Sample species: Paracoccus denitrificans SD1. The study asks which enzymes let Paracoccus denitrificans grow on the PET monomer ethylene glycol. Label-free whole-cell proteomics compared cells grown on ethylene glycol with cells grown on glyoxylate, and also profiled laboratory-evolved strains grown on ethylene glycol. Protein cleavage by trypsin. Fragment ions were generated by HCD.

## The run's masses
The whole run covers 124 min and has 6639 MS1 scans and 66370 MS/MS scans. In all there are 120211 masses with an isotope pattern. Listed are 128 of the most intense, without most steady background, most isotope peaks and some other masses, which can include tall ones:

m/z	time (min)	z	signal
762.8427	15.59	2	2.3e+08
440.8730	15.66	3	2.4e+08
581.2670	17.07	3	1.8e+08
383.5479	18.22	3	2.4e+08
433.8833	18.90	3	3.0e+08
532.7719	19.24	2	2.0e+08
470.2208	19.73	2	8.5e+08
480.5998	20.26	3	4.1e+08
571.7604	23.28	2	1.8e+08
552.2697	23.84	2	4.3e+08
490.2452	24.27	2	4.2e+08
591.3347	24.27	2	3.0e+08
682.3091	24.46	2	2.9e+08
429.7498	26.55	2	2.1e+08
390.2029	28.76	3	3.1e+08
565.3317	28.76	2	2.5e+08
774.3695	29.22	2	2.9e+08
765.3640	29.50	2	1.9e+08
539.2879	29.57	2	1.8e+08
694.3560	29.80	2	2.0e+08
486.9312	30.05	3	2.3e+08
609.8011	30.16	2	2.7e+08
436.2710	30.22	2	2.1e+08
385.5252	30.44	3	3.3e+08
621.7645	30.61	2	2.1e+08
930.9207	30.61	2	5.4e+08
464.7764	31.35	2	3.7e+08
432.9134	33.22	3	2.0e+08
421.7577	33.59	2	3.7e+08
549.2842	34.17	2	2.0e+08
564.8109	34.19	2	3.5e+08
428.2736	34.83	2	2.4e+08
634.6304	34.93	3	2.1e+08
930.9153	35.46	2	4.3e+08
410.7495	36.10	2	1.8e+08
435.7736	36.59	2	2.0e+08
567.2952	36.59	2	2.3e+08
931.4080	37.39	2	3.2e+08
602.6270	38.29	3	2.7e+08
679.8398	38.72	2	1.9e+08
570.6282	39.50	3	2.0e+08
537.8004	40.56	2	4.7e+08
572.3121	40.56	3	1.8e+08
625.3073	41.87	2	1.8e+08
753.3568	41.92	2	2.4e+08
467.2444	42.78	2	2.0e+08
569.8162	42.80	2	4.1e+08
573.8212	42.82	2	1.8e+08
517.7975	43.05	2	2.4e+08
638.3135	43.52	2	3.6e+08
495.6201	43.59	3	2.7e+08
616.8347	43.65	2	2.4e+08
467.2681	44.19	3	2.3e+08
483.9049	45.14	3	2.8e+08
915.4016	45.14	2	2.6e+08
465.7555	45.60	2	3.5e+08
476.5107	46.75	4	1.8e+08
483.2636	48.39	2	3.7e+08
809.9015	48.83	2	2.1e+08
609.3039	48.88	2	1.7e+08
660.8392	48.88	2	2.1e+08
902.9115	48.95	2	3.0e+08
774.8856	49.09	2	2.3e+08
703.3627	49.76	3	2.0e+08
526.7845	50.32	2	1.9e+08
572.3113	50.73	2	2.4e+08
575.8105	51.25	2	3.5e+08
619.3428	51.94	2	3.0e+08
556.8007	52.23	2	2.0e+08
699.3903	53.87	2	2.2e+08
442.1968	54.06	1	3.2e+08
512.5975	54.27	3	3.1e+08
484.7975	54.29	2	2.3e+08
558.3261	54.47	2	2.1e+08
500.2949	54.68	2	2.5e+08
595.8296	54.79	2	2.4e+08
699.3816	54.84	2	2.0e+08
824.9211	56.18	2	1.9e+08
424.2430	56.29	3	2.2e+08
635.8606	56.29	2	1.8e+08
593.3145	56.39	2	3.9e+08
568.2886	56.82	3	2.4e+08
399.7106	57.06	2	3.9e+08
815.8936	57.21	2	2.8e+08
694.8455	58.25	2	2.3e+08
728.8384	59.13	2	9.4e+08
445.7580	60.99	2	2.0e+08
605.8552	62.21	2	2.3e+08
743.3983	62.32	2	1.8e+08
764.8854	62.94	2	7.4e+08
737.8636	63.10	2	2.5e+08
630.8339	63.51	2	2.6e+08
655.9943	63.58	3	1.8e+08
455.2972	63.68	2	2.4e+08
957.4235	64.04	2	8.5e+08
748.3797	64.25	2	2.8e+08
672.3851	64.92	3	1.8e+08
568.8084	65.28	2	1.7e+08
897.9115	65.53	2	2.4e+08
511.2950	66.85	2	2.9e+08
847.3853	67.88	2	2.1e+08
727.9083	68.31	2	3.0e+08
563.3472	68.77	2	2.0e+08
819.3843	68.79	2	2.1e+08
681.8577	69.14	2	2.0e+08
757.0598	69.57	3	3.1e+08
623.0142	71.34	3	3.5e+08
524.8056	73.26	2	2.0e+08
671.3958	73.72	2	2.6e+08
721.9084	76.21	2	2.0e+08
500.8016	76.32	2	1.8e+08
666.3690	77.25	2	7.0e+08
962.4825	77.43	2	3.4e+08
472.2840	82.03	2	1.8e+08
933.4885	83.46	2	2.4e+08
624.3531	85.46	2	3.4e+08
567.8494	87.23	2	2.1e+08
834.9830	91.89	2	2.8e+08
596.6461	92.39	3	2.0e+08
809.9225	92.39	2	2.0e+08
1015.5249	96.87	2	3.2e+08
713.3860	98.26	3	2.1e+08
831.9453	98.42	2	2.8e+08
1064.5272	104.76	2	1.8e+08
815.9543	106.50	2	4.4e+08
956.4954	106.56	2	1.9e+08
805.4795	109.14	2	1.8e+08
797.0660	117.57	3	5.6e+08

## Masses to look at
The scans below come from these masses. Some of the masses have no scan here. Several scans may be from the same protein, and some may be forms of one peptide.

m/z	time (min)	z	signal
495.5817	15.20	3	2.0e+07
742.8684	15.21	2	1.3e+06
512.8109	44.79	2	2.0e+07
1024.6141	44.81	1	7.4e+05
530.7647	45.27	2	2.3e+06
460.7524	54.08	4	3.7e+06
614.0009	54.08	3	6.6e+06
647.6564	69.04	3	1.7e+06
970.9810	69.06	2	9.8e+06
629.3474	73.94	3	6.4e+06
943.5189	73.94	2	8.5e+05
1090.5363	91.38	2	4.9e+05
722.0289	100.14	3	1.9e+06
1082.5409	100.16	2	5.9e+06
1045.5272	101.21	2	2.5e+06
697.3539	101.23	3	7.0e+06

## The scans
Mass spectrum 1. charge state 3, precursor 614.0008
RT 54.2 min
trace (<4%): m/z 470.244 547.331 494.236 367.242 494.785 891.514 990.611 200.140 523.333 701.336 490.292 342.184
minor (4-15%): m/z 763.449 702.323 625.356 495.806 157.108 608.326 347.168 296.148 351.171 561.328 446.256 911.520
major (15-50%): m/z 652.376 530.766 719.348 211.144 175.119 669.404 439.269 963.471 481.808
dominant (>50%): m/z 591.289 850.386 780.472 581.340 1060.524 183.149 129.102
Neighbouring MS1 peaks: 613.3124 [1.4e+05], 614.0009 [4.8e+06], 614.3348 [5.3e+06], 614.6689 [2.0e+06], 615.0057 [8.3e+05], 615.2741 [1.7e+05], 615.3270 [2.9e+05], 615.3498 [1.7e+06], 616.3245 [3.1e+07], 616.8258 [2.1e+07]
Rank 1: RPLVDAKPIMQPFGDR (0.99)
Protein: Valine--tRNA ligase (valS, A1B4H8)
Interpreted peaks:
mz,ion
157.11,y(1)-H2O
175.12,y(1)
183.15,int. PL-CO
200.14,int. AK
211.14,int. PL
296.15,y(5) 2+
342.18,int. PIM
347.17,y(3)
351.17,y(6)-H2O 2+
367.24,b(3)
439.27,b(8) 2+
470.24,int. PIMQ
494.24,y(4)
495.81,b(9) 2+
530.77,y(9) 2+
561.33,b(10) 2+
581.34,b(5)
591.29,y(5)
608.33,parent-NH3 3+
625.36,b(11) 2+
652.38,b(6)
701.34,y(6)-H2O
702.32,y(6)-NH3
719.35,y(6)
763.45,b(7)-NH3
780.47,b(7)
850.39,y(7)
963.47,y(8)
990.61,b(9)
1060.52,y(9)

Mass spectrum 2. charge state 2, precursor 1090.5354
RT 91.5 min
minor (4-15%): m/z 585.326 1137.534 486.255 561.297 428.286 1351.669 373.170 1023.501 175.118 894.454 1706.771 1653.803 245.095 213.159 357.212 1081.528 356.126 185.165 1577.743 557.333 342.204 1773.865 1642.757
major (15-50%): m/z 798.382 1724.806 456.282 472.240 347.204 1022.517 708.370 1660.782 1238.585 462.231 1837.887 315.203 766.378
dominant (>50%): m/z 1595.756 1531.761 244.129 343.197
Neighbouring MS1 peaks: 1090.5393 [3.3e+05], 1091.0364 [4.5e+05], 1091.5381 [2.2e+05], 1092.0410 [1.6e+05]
Rank 1: SGVVIEPM(+15.99)LTDQWFVDTAR (0.99)
Protein: Valine--tRNA ligase (valS, A1B4H8)
Interpreted peaks:
mz,ion
175.12,y(1)
185.17,int. VI-CO
213.16,int. VI
244.13,b(3)
245.10,int. PM(+15.99)
315.20,a(4)
342.20,int. VIE
343.20,b(4)
347.20,y(3)
428.29,a(5)
456.28,b(5)
462.23,y(4)
557.33,a(6)
561.30,y(5)
585.33,b(6)
708.37,y(6)
766.38,y(13)-CH4SO 2+
798.38,y(13) 2+
894.45,y(7)
1022.52,y(8)
1081.53,parent-H2O 2+
1137.53,y(9)
1238.59,y(10)
1351.67,y(11)
1531.76,y(13)-CH4SO
1577.74,y(13)-H2O
1595.76,y(13)
1706.77,y(14)-H2O
1724.81,y(14)
1837.89,y(15)

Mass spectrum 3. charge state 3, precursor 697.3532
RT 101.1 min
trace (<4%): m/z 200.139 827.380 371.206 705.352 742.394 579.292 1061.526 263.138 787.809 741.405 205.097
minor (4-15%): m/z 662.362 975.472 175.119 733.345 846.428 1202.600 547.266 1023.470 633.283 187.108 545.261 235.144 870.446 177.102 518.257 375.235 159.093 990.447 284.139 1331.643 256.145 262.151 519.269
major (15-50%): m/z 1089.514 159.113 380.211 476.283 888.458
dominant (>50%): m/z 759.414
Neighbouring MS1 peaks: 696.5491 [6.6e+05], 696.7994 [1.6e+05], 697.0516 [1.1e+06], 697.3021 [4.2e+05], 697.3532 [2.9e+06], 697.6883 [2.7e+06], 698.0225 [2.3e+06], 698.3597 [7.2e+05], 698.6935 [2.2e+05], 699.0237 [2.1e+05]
Rank 1: VYFHWLENIEPWTISR (0.99)
Protein: Valine--tRNA ligase (valS, A1B4H8)
Interpreted peaks:
mz,ion
159.09,W immonium
175.12,y(1)
235.14,a(2)
256.15,int. PW-CO
262.15,y(2)
263.14,b(2)
284.14,int. PW
371.21,y(6)-H2O 2+
375.24,y(3)
380.21,y(6) 2+
476.28,y(4)
519.27,a(4)
545.26,b(8) 2+
547.27,b(4)
662.36,y(5)
705.35,a(5)
733.35,b(5)
741.41,y(6)-H2O
742.39,y(6)-NH3
759.41,y(6)
846.43,b(6)
870.45,y(7)-H2O
888.46,y(7)
975.47,b(7)
1061.53,a(8)
1089.51,b(8)
1202.60,b(9)
1331.64,b(10)

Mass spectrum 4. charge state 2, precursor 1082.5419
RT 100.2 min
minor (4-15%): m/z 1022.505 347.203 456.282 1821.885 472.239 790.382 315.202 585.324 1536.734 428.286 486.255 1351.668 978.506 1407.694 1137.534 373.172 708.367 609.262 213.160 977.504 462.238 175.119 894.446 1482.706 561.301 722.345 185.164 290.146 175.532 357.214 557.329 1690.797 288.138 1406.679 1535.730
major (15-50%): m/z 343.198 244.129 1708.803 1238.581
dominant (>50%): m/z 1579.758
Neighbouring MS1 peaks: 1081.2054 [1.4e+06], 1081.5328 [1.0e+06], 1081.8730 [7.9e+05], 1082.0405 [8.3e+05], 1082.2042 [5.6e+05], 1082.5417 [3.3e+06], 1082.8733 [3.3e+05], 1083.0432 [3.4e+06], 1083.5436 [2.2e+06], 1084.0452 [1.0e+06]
Relative to scan 2, this peptide measures about 15.99 Da lighter. The peaks in common include scan 2's y(3), y(5), y(6), y(7), y(8), y(9), y(10) and y(11). Moved by the same mass, divided by the ion's charge: that scan's y(13) to 1579.76, y(13) 2+ to 790.38, y(14) to 1708.80, y(15) to 1821.89.
Rank 1: SGVVIEPMLTDQWFVDTAR (0.99)
Protein: Valine--tRNA ligase (valS, A1B4H8)
Interpreted peaks:
mz,ion
175.12,y(1)
185.16,int. VI-CO
213.16,int. VI
244.13,b(3)
315.20,a(4)
343.20,b(4)
347.20,y(3)
428.29,a(5)
456.28,b(5)
557.33,a(6)
561.30,y(5)
585.32,b(6)
708.37,y(6)
790.38,y(13) 2+
894.45,y(7)
1022.51,y(8)
1137.53,y(9)
1238.58,y(10)
1351.67,y(11)
1482.71,y(12)
1579.76,y(13)
1690.80,y(14)-H2O
1708.80,y(14)
1821.89,y(15)

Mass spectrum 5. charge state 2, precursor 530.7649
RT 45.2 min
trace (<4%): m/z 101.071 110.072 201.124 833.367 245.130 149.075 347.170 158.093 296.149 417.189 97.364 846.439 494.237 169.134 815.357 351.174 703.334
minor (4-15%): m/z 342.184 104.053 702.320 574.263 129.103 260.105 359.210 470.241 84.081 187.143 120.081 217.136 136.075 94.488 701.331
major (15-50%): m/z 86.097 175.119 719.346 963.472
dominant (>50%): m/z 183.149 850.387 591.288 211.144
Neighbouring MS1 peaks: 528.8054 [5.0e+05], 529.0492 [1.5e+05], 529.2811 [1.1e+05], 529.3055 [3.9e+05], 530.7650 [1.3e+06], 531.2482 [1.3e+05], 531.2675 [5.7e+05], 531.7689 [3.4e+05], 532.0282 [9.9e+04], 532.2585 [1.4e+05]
Against scan 1, this peptide measures about 779.47 Da lighter. Shared peaks include that scan's y(1), y(3), y(4), y(5), y(5) 2+, y(6), y(7) and y(8). Shifted by that mass: that scan's b(9) to 211.14 (b(2) here).
Rank 1: PIMQPFGDR (0.99)
Protein: Valine--tRNA ligase (valS, A1B4H8)
Interpreted peaks:
mz,ion
86.10,L/I immonium
101.07,Q immonium
104.05,M immonium
120.08,F immonium
158.09,y(1)-NH3
175.12,y(1)
183.15,a(2)
211.14,b(2)
217.14,int. IM-CO
245.13,int. IM
260.11,int. MQ
296.15,y(5) 2+
342.18,b(3)
347.17,y(3)
351.17,y(6)-H2O 2+
470.24,b(4)
494.24,y(4)
574.26,y(5)-NH3
591.29,y(5)
701.33,y(6)-H2O
702.32,y(6)-NH3
719.35,y(6)
833.37,y(7)-NH3
850.39,y(7)
963.47,y(8)

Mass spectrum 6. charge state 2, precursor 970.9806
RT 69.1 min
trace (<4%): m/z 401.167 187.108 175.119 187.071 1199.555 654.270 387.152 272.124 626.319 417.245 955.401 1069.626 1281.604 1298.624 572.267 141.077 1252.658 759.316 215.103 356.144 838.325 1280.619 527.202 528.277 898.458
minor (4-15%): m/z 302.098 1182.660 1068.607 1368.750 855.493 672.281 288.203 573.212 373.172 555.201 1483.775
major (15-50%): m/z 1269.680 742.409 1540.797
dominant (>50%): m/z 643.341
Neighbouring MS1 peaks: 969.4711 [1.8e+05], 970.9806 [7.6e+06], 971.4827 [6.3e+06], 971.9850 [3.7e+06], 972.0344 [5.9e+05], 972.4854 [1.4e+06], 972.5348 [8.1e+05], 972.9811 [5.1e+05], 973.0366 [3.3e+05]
Rank 1: GEDVGDVSNVNLVPEELR (0.99)
Protein: Valine--tRNA ligase (valS, A1B4H8)
Interpreted peaks:
mz,ion
175.12,y(1)
187.07,b(2)
187.11,int. VS
215.10,int. DV
272.12,int. DVG
288.20,y(2)
302.10,b(3)
356.14,int. PEE
373.17,a(4)
387.15,int. DVGD
401.17,b(4)
417.25,y(3)
528.28,y(4)-H2O
555.20,b(6)-H2O
573.21,b(6)
626.32,y(5)-NH3
643.34,y(5)
654.27,b(7)-H2O
672.28,b(7)
742.41,y(6)
759.32,b(8)
855.49,y(7)
955.40,b(10)-NH3
1068.61,y(9)
1199.56,b(12)
1252.66,y(11)-NH3
1269.68,y(11)
1280.62,b(13)-H2O
1281.60,b(13)-NH3
1298.62,b(13)
1368.75,y(12)
1483.78,y(13)
1540.80,y(14)

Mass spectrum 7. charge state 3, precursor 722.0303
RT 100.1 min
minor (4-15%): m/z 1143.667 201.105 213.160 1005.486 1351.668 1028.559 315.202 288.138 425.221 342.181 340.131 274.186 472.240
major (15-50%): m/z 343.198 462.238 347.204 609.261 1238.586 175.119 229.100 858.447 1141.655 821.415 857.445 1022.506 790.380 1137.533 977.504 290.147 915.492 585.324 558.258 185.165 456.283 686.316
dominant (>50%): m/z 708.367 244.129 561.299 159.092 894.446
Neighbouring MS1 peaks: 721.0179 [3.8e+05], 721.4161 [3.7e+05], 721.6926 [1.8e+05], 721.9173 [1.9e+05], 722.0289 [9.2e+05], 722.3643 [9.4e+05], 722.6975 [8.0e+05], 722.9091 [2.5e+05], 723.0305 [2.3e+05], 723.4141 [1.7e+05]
The same neutral mass as scan 4, in a different charge state and at about the same time. Recurring here: scan 4's y(5), y(6), y(7), y(8), y(9), y(10), y(11) and y(13) 2+.
Rank 1: SGVVIEPMLTDQWFVDTAR (0.99)
Protein: Valine--tRNA ligase (valS, A1B4H8)
Interpreted peaks:
mz,ion
159.09,W immonium
175.12,y(1)
185.17,int. VI-CO
201.11,int. PM-CO
213.16,int. VI
229.10,int. PM
244.13,b(3)
315.20,a(4)
343.20,b(4)
347.20,y(3)
456.28,b(5)
558.26,int. PMLTD
561.30,y(5)
585.32,b(6)
686.32,int. PMLTDQ
708.37,y(6)
790.38,y(13) 2+
894.45,y(7)
1005.49,y(8)-NH3
1022.51,y(8)
1137.53,y(9)
1238.59,y(10)
1351.67,y(11)

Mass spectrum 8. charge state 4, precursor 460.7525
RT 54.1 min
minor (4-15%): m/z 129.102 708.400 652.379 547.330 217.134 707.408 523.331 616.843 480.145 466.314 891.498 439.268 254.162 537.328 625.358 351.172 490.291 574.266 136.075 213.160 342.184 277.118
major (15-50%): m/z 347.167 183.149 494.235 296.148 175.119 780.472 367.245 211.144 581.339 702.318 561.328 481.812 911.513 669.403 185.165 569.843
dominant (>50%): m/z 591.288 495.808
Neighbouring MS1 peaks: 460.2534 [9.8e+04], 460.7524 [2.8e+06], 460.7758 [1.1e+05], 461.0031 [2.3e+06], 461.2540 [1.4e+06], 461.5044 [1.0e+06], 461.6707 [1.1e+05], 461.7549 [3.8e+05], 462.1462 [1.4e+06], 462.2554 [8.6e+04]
The same neutral mass as scan 1, at another charge and at about the same time. Shared peaks include scan 1's b(9) 2+, b(10) 2+, b(11) 2+, y(1), y(3), y(4), y(5) and y(5) 2+.
Rank 1: RPLVDAKPIMQPFGDR (0.99)
Protein: Valine--tRNA ligase (valS, A1B4H8)
Interpreted peaks:
mz,ion
175.12,y(1)
183.15,int. PL-CO
185.17,int. LV-CO
211.14,int. PL
213.16,int. LV
254.16,b(2)
296.15,y(5) 2+
342.18,int. PIM
347.17,y(3)
351.17,y(6)-H2O 2+
367.25,b(3)
439.27,b(8) 2+
466.31,b(4)
494.24,y(4)
495.81,b(9) 2+
561.33,b(10) 2+
574.27,y(5)-NH3
581.34,b(5)
591.29,y(5)
616.84,b(11)-NH3 2+
625.36,b(11) 2+
652.38,b(6)
702.32,y(6)-NH3
780.47,b(7)

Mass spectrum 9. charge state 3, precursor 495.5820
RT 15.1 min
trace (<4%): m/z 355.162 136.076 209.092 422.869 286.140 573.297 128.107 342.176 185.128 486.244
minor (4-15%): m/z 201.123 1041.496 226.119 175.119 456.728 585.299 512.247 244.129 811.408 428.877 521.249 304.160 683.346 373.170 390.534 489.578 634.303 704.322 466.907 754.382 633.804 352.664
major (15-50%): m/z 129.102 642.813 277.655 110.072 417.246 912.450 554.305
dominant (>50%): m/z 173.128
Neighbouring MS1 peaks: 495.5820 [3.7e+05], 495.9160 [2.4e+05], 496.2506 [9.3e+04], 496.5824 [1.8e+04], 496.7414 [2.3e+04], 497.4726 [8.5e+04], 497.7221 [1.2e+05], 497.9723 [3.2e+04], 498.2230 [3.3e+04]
Rank 1: SIDKETGAEHLER (0.99)
Protein: Valine--tRNA ligase (valS, A1B4H8)
Interpreted peaks:
mz,ion
110.07,H immonium
173.13,a(2)
175.12,y(1)
201.12,b(2)
244.13,int. DK
277.66,y(4) 2+
304.16,y(2)
342.18,y(5) 2+
355.16,int. DKE-H2O
373.17,int. DKE
390.53,y(10) 3+
417.25,y(3)
428.88,y(11) 3+
456.73,y(8) 2+
489.58,parent-H2O 3+
512.25,y(9)-H2O 2+
521.25,y(9) 2+
554.31,y(4)
585.30,y(10) 2+
633.80,y(11)-H2O 2+
634.30,y(11)-NH3 2+
642.81,y(11) 2+
683.35,y(5)
754.38,y(6)
811.41,y(7)
912.45,y(8)
1041.50,y(9)

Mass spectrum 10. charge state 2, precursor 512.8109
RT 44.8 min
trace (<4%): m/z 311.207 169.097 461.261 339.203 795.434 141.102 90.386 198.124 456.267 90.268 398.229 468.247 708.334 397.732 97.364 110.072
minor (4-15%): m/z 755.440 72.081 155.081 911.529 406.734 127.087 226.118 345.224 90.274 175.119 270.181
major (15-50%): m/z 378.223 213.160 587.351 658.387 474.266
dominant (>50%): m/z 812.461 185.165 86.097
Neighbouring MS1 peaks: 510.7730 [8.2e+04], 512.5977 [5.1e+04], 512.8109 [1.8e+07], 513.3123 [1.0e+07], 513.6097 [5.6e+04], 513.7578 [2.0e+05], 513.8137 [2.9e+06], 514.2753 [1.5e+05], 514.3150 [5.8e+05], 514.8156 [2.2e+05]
Rank 1: IVGPALEAVR (0.99)
Protein: Valine--tRNA ligase (valS, A1B4H8)
Interpreted peaks:
mz,ion
72.08,V immonium
86.10,L/I immonium
127.09,int. GP-CO
141.10,int. PA-CO
155.08,int. GP
169.10,int. PA
175.12,y(1)
185.17,a(2)
213.16,b(2)
226.12,int. GPA
270.18,b(3)
339.20,int. GPAL
345.22,y(3)
378.22,y(7) 2+
397.73,y(8)-H2O 2+
406.73,y(8) 2+
456.27,y(9) 2+
474.27,y(4)
587.35,y(5)
658.39,y(6)
755.44,y(7)
795.43,y(8)-NH3
812.46,y(8)
911.53,y(9)

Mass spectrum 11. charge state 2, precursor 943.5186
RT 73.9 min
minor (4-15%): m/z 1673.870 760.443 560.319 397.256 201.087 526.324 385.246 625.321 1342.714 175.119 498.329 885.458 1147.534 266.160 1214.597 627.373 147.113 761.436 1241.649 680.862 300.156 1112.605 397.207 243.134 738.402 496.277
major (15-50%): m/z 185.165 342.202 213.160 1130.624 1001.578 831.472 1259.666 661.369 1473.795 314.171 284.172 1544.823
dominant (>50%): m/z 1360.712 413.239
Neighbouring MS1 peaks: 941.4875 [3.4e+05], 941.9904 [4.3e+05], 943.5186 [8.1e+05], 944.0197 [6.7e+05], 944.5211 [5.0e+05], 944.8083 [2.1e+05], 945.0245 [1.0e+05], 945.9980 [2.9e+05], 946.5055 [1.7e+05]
Rank 1: VIEAITEEGLAVTYLHK (0.99)
Protein: Valine--tRNA ligase (valS, A1B4H8)
Interpreted peaks:
mz,ion
147.11,y(1)
185.17,a(2)
201.09,int. EA
213.16,b(2)
243.13,int. IE
266.16,y(2)-H2O
284.17,y(2)
300.16,int. EGL
314.17,int. IEA
342.20,b(3)
385.25,a(4)
397.26,y(3)
413.24,b(4)
498.33,a(5)
526.32,b(5)
560.32,y(4)
627.37,b(6)
661.37,y(5)
680.86,y(12) 2+
738.40,b(7)-H2O
760.44,y(6)
831.47,y(7)
885.46,b(8)
1001.58,y(9)
1112.61,y(10)-H2O
1130.62,y(10)
1241.65,y(11)-H2O
1259.67,y(11)
1342.71,y(12)-H2O
1360.71,y(12)
1473.80,y(13)
1544.82,y(14)
1673.87,y(15)

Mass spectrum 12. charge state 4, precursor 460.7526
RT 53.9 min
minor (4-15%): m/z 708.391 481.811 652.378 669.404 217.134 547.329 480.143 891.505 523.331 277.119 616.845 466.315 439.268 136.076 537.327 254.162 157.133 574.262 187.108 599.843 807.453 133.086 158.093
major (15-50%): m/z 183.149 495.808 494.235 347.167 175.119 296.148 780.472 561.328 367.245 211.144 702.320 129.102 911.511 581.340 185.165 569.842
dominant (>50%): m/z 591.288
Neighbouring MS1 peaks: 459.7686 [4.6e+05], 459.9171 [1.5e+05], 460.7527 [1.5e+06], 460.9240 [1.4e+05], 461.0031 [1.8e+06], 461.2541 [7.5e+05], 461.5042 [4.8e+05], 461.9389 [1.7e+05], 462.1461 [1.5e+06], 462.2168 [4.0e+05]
The same precursor as scan 8 and at about the same time. Shared peaks include that scan's b(8) 2+, b(9) 2+, b(10) 2+, y(1), y(3), y(4), y(5) and y(5) 2+.
Rank 1: RPLVDAKPIMQPFGDR (0.99)
Protein: Valine--tRNA ligase (valS, A1B4H8)
Interpreted peaks:
mz,ion
158.09,y(1)-NH3
175.12,y(1)
183.15,int. PL-CO
211.14,int. PL
254.16,b(2)
296.15,y(5) 2+
347.17,y(3)
367.25,b(3)
439.27,b(8) 2+
466.32,b(4)
494.24,y(4)
495.81,b(9) 2+
561.33,b(10) 2+
574.26,y(5)-NH3
581.34,b(5)
591.29,y(5)
616.85,b(11)-NH3 2+
652.38,b(6)
702.32,y(6)-NH3
780.47,b(7)

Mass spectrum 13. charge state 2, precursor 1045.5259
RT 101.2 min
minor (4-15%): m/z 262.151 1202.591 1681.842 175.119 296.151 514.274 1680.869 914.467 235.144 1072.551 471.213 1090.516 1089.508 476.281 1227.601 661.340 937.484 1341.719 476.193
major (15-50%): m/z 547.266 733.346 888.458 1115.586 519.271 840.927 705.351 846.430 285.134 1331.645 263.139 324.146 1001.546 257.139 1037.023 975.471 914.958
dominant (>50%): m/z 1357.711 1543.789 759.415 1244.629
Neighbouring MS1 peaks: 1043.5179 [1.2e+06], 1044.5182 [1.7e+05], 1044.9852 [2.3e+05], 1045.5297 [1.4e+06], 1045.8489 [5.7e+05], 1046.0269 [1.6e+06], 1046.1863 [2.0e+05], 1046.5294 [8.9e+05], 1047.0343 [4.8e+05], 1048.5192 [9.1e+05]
Same neutral mass as scan 3, at another charge and at about the same time. Shared peaks include that scan's b(8), b(9), b(10), y(1), y(2), y(4), y(6) and y(7).
Rank 1: VYFHWLENIEPWTISR (0.99)
Protein: Valine--tRNA ligase (valS, A1B4H8)
Interpreted peaks:
mz,ion
175.12,y(1)
235.14,a(2)
257.14,int. FH-CO
262.15,y(2)
263.14,b(2)
285.13,int. FH
296.15,int. HW-CO
324.15,int. HW
471.21,int. FHW
476.28,y(4)
519.27,a(4)
547.27,b(4)
705.35,a(5)
733.35,b(5)
759.42,y(6)
840.93,y(13) 2+
846.43,b(6)
888.46,y(7)
914.47,y(14) 2+
914.96,b(14) 2+
975.47,b(7)
1001.55,y(8)
1037.02,parent-NH3 2+
1089.51,b(8)
1090.52,b(8) iso1
1115.59,y(9)
1202.59,b(9)
1227.60,y(10)-NH3
1244.63,y(10)
1331.65,b(10)
1357.71,y(11)
1543.79,y(12)

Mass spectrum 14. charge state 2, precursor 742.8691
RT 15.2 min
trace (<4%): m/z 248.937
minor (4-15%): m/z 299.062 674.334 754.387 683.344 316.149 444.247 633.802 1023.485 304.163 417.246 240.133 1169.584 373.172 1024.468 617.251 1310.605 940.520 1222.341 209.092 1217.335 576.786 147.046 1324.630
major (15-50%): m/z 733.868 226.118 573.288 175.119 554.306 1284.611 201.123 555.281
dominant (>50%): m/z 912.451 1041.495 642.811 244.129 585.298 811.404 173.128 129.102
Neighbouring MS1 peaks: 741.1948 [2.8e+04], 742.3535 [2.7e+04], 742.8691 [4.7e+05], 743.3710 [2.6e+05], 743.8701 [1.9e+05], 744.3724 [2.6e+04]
Same neutral mass as scan 9, at another charge and at about the same time. Shared peaks include that scan's y(4), y(5), y(6), y(7), y(8), y(9), y(10) 2+ and y(11) 2+.
Rank 1: SIDKETGAEHLER (0.99)
Protein: Valine--tRNA ligase (valS, A1B4H8)
Interpreted peaks:
mz,ion
173.13,a(2)
175.12,y(1)
201.12,b(2)
244.13,int. DK
304.16,y(2)
316.15,b(3)
373.17,int. DKE
417.25,y(3)
444.25,b(4)
554.31,y(4)
555.28,b(5)-H2O
573.29,b(5)
576.79,y(10)-NH3 2+
585.30,y(10) 2+
633.80,y(11)-H2O 2+
642.81,y(11) 2+
674.33,b(6)
683.34,y(5)
733.87,parent-H2O 2+
754.39,y(6)
811.40,y(7)
912.45,y(8)
1023.49,y(9)-H2O
1024.47,y(9)-NH3
1041.50,y(9)
1169.58,y(10)
1284.61,y(11)
1310.61,b(12)

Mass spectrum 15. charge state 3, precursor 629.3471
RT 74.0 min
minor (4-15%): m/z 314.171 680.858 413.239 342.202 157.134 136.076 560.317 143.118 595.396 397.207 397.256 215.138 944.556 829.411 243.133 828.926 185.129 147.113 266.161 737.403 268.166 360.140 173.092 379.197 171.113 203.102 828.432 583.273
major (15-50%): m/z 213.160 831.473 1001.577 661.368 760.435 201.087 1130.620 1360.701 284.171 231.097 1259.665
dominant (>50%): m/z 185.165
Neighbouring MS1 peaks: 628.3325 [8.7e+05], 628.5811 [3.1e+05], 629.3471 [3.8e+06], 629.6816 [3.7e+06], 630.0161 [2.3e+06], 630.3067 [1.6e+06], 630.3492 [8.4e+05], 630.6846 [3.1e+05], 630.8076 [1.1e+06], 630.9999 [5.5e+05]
The same neutral mass as scan 11, at another charge and at about the same time. The peaks in common include scan 11's y(5), y(6), y(7), y(9), y(10), y(11), y(12) and y(12) 2+.
Rank 1: VIEAITEEGLAVTYLHK (0.99)
Protein: Valine--tRNA ligase (valS, A1B4H8)
Interpreted peaks:
mz,ion
136.08,Y immonium
143.12,int. GL-CO
147.11,y(1)
157.13,int. AI-CO
171.11,int. GL
173.09,int. EA-CO
185.13,int. AI
185.17,a(2)
201.09,int. EA
203.10,int. TE-CO
213.16,b(2)
215.14,int. IT
231.10,int. TE
243.13,int. IE
266.16,y(2)-H2O
284.17,y(2)
314.17,int. IEA
342.20,b(3)
360.14,int. TEE
397.26,y(3)
413.24,b(4)
560.32,y(4)
661.37,y(5)
680.86,y(12) 2+
737.40,y(13) 2+
760.44,y(6)
828.43,y(15)-H2O 2+
828.93,y(15)-NH3 2+
831.47,y(7)
944.56,y(8)
1001.58,y(9)
1130.62,y(10)
1259.67,y(11)
1360.70,y(12)

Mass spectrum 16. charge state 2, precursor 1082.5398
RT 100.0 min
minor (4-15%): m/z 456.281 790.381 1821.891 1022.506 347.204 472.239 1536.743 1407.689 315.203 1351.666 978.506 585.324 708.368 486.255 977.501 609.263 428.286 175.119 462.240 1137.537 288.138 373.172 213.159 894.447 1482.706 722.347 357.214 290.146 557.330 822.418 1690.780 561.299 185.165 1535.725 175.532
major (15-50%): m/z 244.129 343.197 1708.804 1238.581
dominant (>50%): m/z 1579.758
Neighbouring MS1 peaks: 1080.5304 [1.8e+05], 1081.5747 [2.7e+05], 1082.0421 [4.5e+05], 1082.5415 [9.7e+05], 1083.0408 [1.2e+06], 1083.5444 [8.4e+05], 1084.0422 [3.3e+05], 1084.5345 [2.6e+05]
The same neutral mass as scan 7, in a different charge state and at about the same time. Shared peaks include that scan's y(5), y(6), y(7), y(8), y(9), y(10), y(11) and y(13) 2+.
Rank 1: SGVVIEPMLTDQWFVDTAR (0.99)
Protein: Valine--tRNA ligase (valS, A1B4H8)
Interpreted peaks:
mz,ion
175.12,y(1)
185.17,int. VI-CO
213.16,int. VI
244.13,b(3)
315.20,a(4)
343.20,b(4)
347.20,y(3)
428.29,a(5)
456.28,b(5)
557.33,a(6)
561.30,y(5)
585.32,b(6)
708.37,y(6)
790.38,y(13) 2+
894.45,y(7)
1022.51,y(8)
1137.54,y(9)
1238.58,y(10)
1351.67,y(11)
1482.71,y(12)
1579.76,y(13)
1690.78,y(14)-H2O
1708.80,y(14)
1821.89,y(15)

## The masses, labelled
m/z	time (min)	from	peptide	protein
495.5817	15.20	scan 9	SIDKETGAEHLER	valS
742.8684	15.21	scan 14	SIDKETGAEHLER	valS
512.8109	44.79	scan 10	IVGPALEAVR	valS
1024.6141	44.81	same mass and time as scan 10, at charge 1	IVGPALEAVR	valS
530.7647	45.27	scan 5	PIMQPFGDR	valS
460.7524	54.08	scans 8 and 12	RPLVDAKPIMQPFGDR	valS
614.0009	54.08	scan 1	RPLVDAKPIMQPFGDR	valS
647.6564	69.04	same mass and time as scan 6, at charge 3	GEDVGDVSNVNLVPEELR	valS
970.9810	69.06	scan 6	GEDVGDVSNVNLVPEELR	valS
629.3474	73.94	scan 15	VIEAITEEGLAVTYLHK	valS
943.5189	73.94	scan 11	VIEAITEEGLAVTYLHK	valS
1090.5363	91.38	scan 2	SGVVIEPM(+15.99)LTDQWFVDTAR	valS
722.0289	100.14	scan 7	SGVVIEPMLTDQWFVDTAR	valS
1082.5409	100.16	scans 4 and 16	SGVVIEPMLTDQWFVDTAR	valS
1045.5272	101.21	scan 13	VYFHWLENIEPWTISR	valS
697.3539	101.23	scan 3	VYFHWLENIEPWTISR	valS

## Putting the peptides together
- Scans 1, 2, 3, 4, 5, 6, 7, 8, 9, 10, 11, 12, 13, 14, 15 and 16: 8 peptides of Valine--tRNA ligase (valS, A1B4H8). These scans cover residues 358-375, 386-460 and 474-489 of its 1030 residues.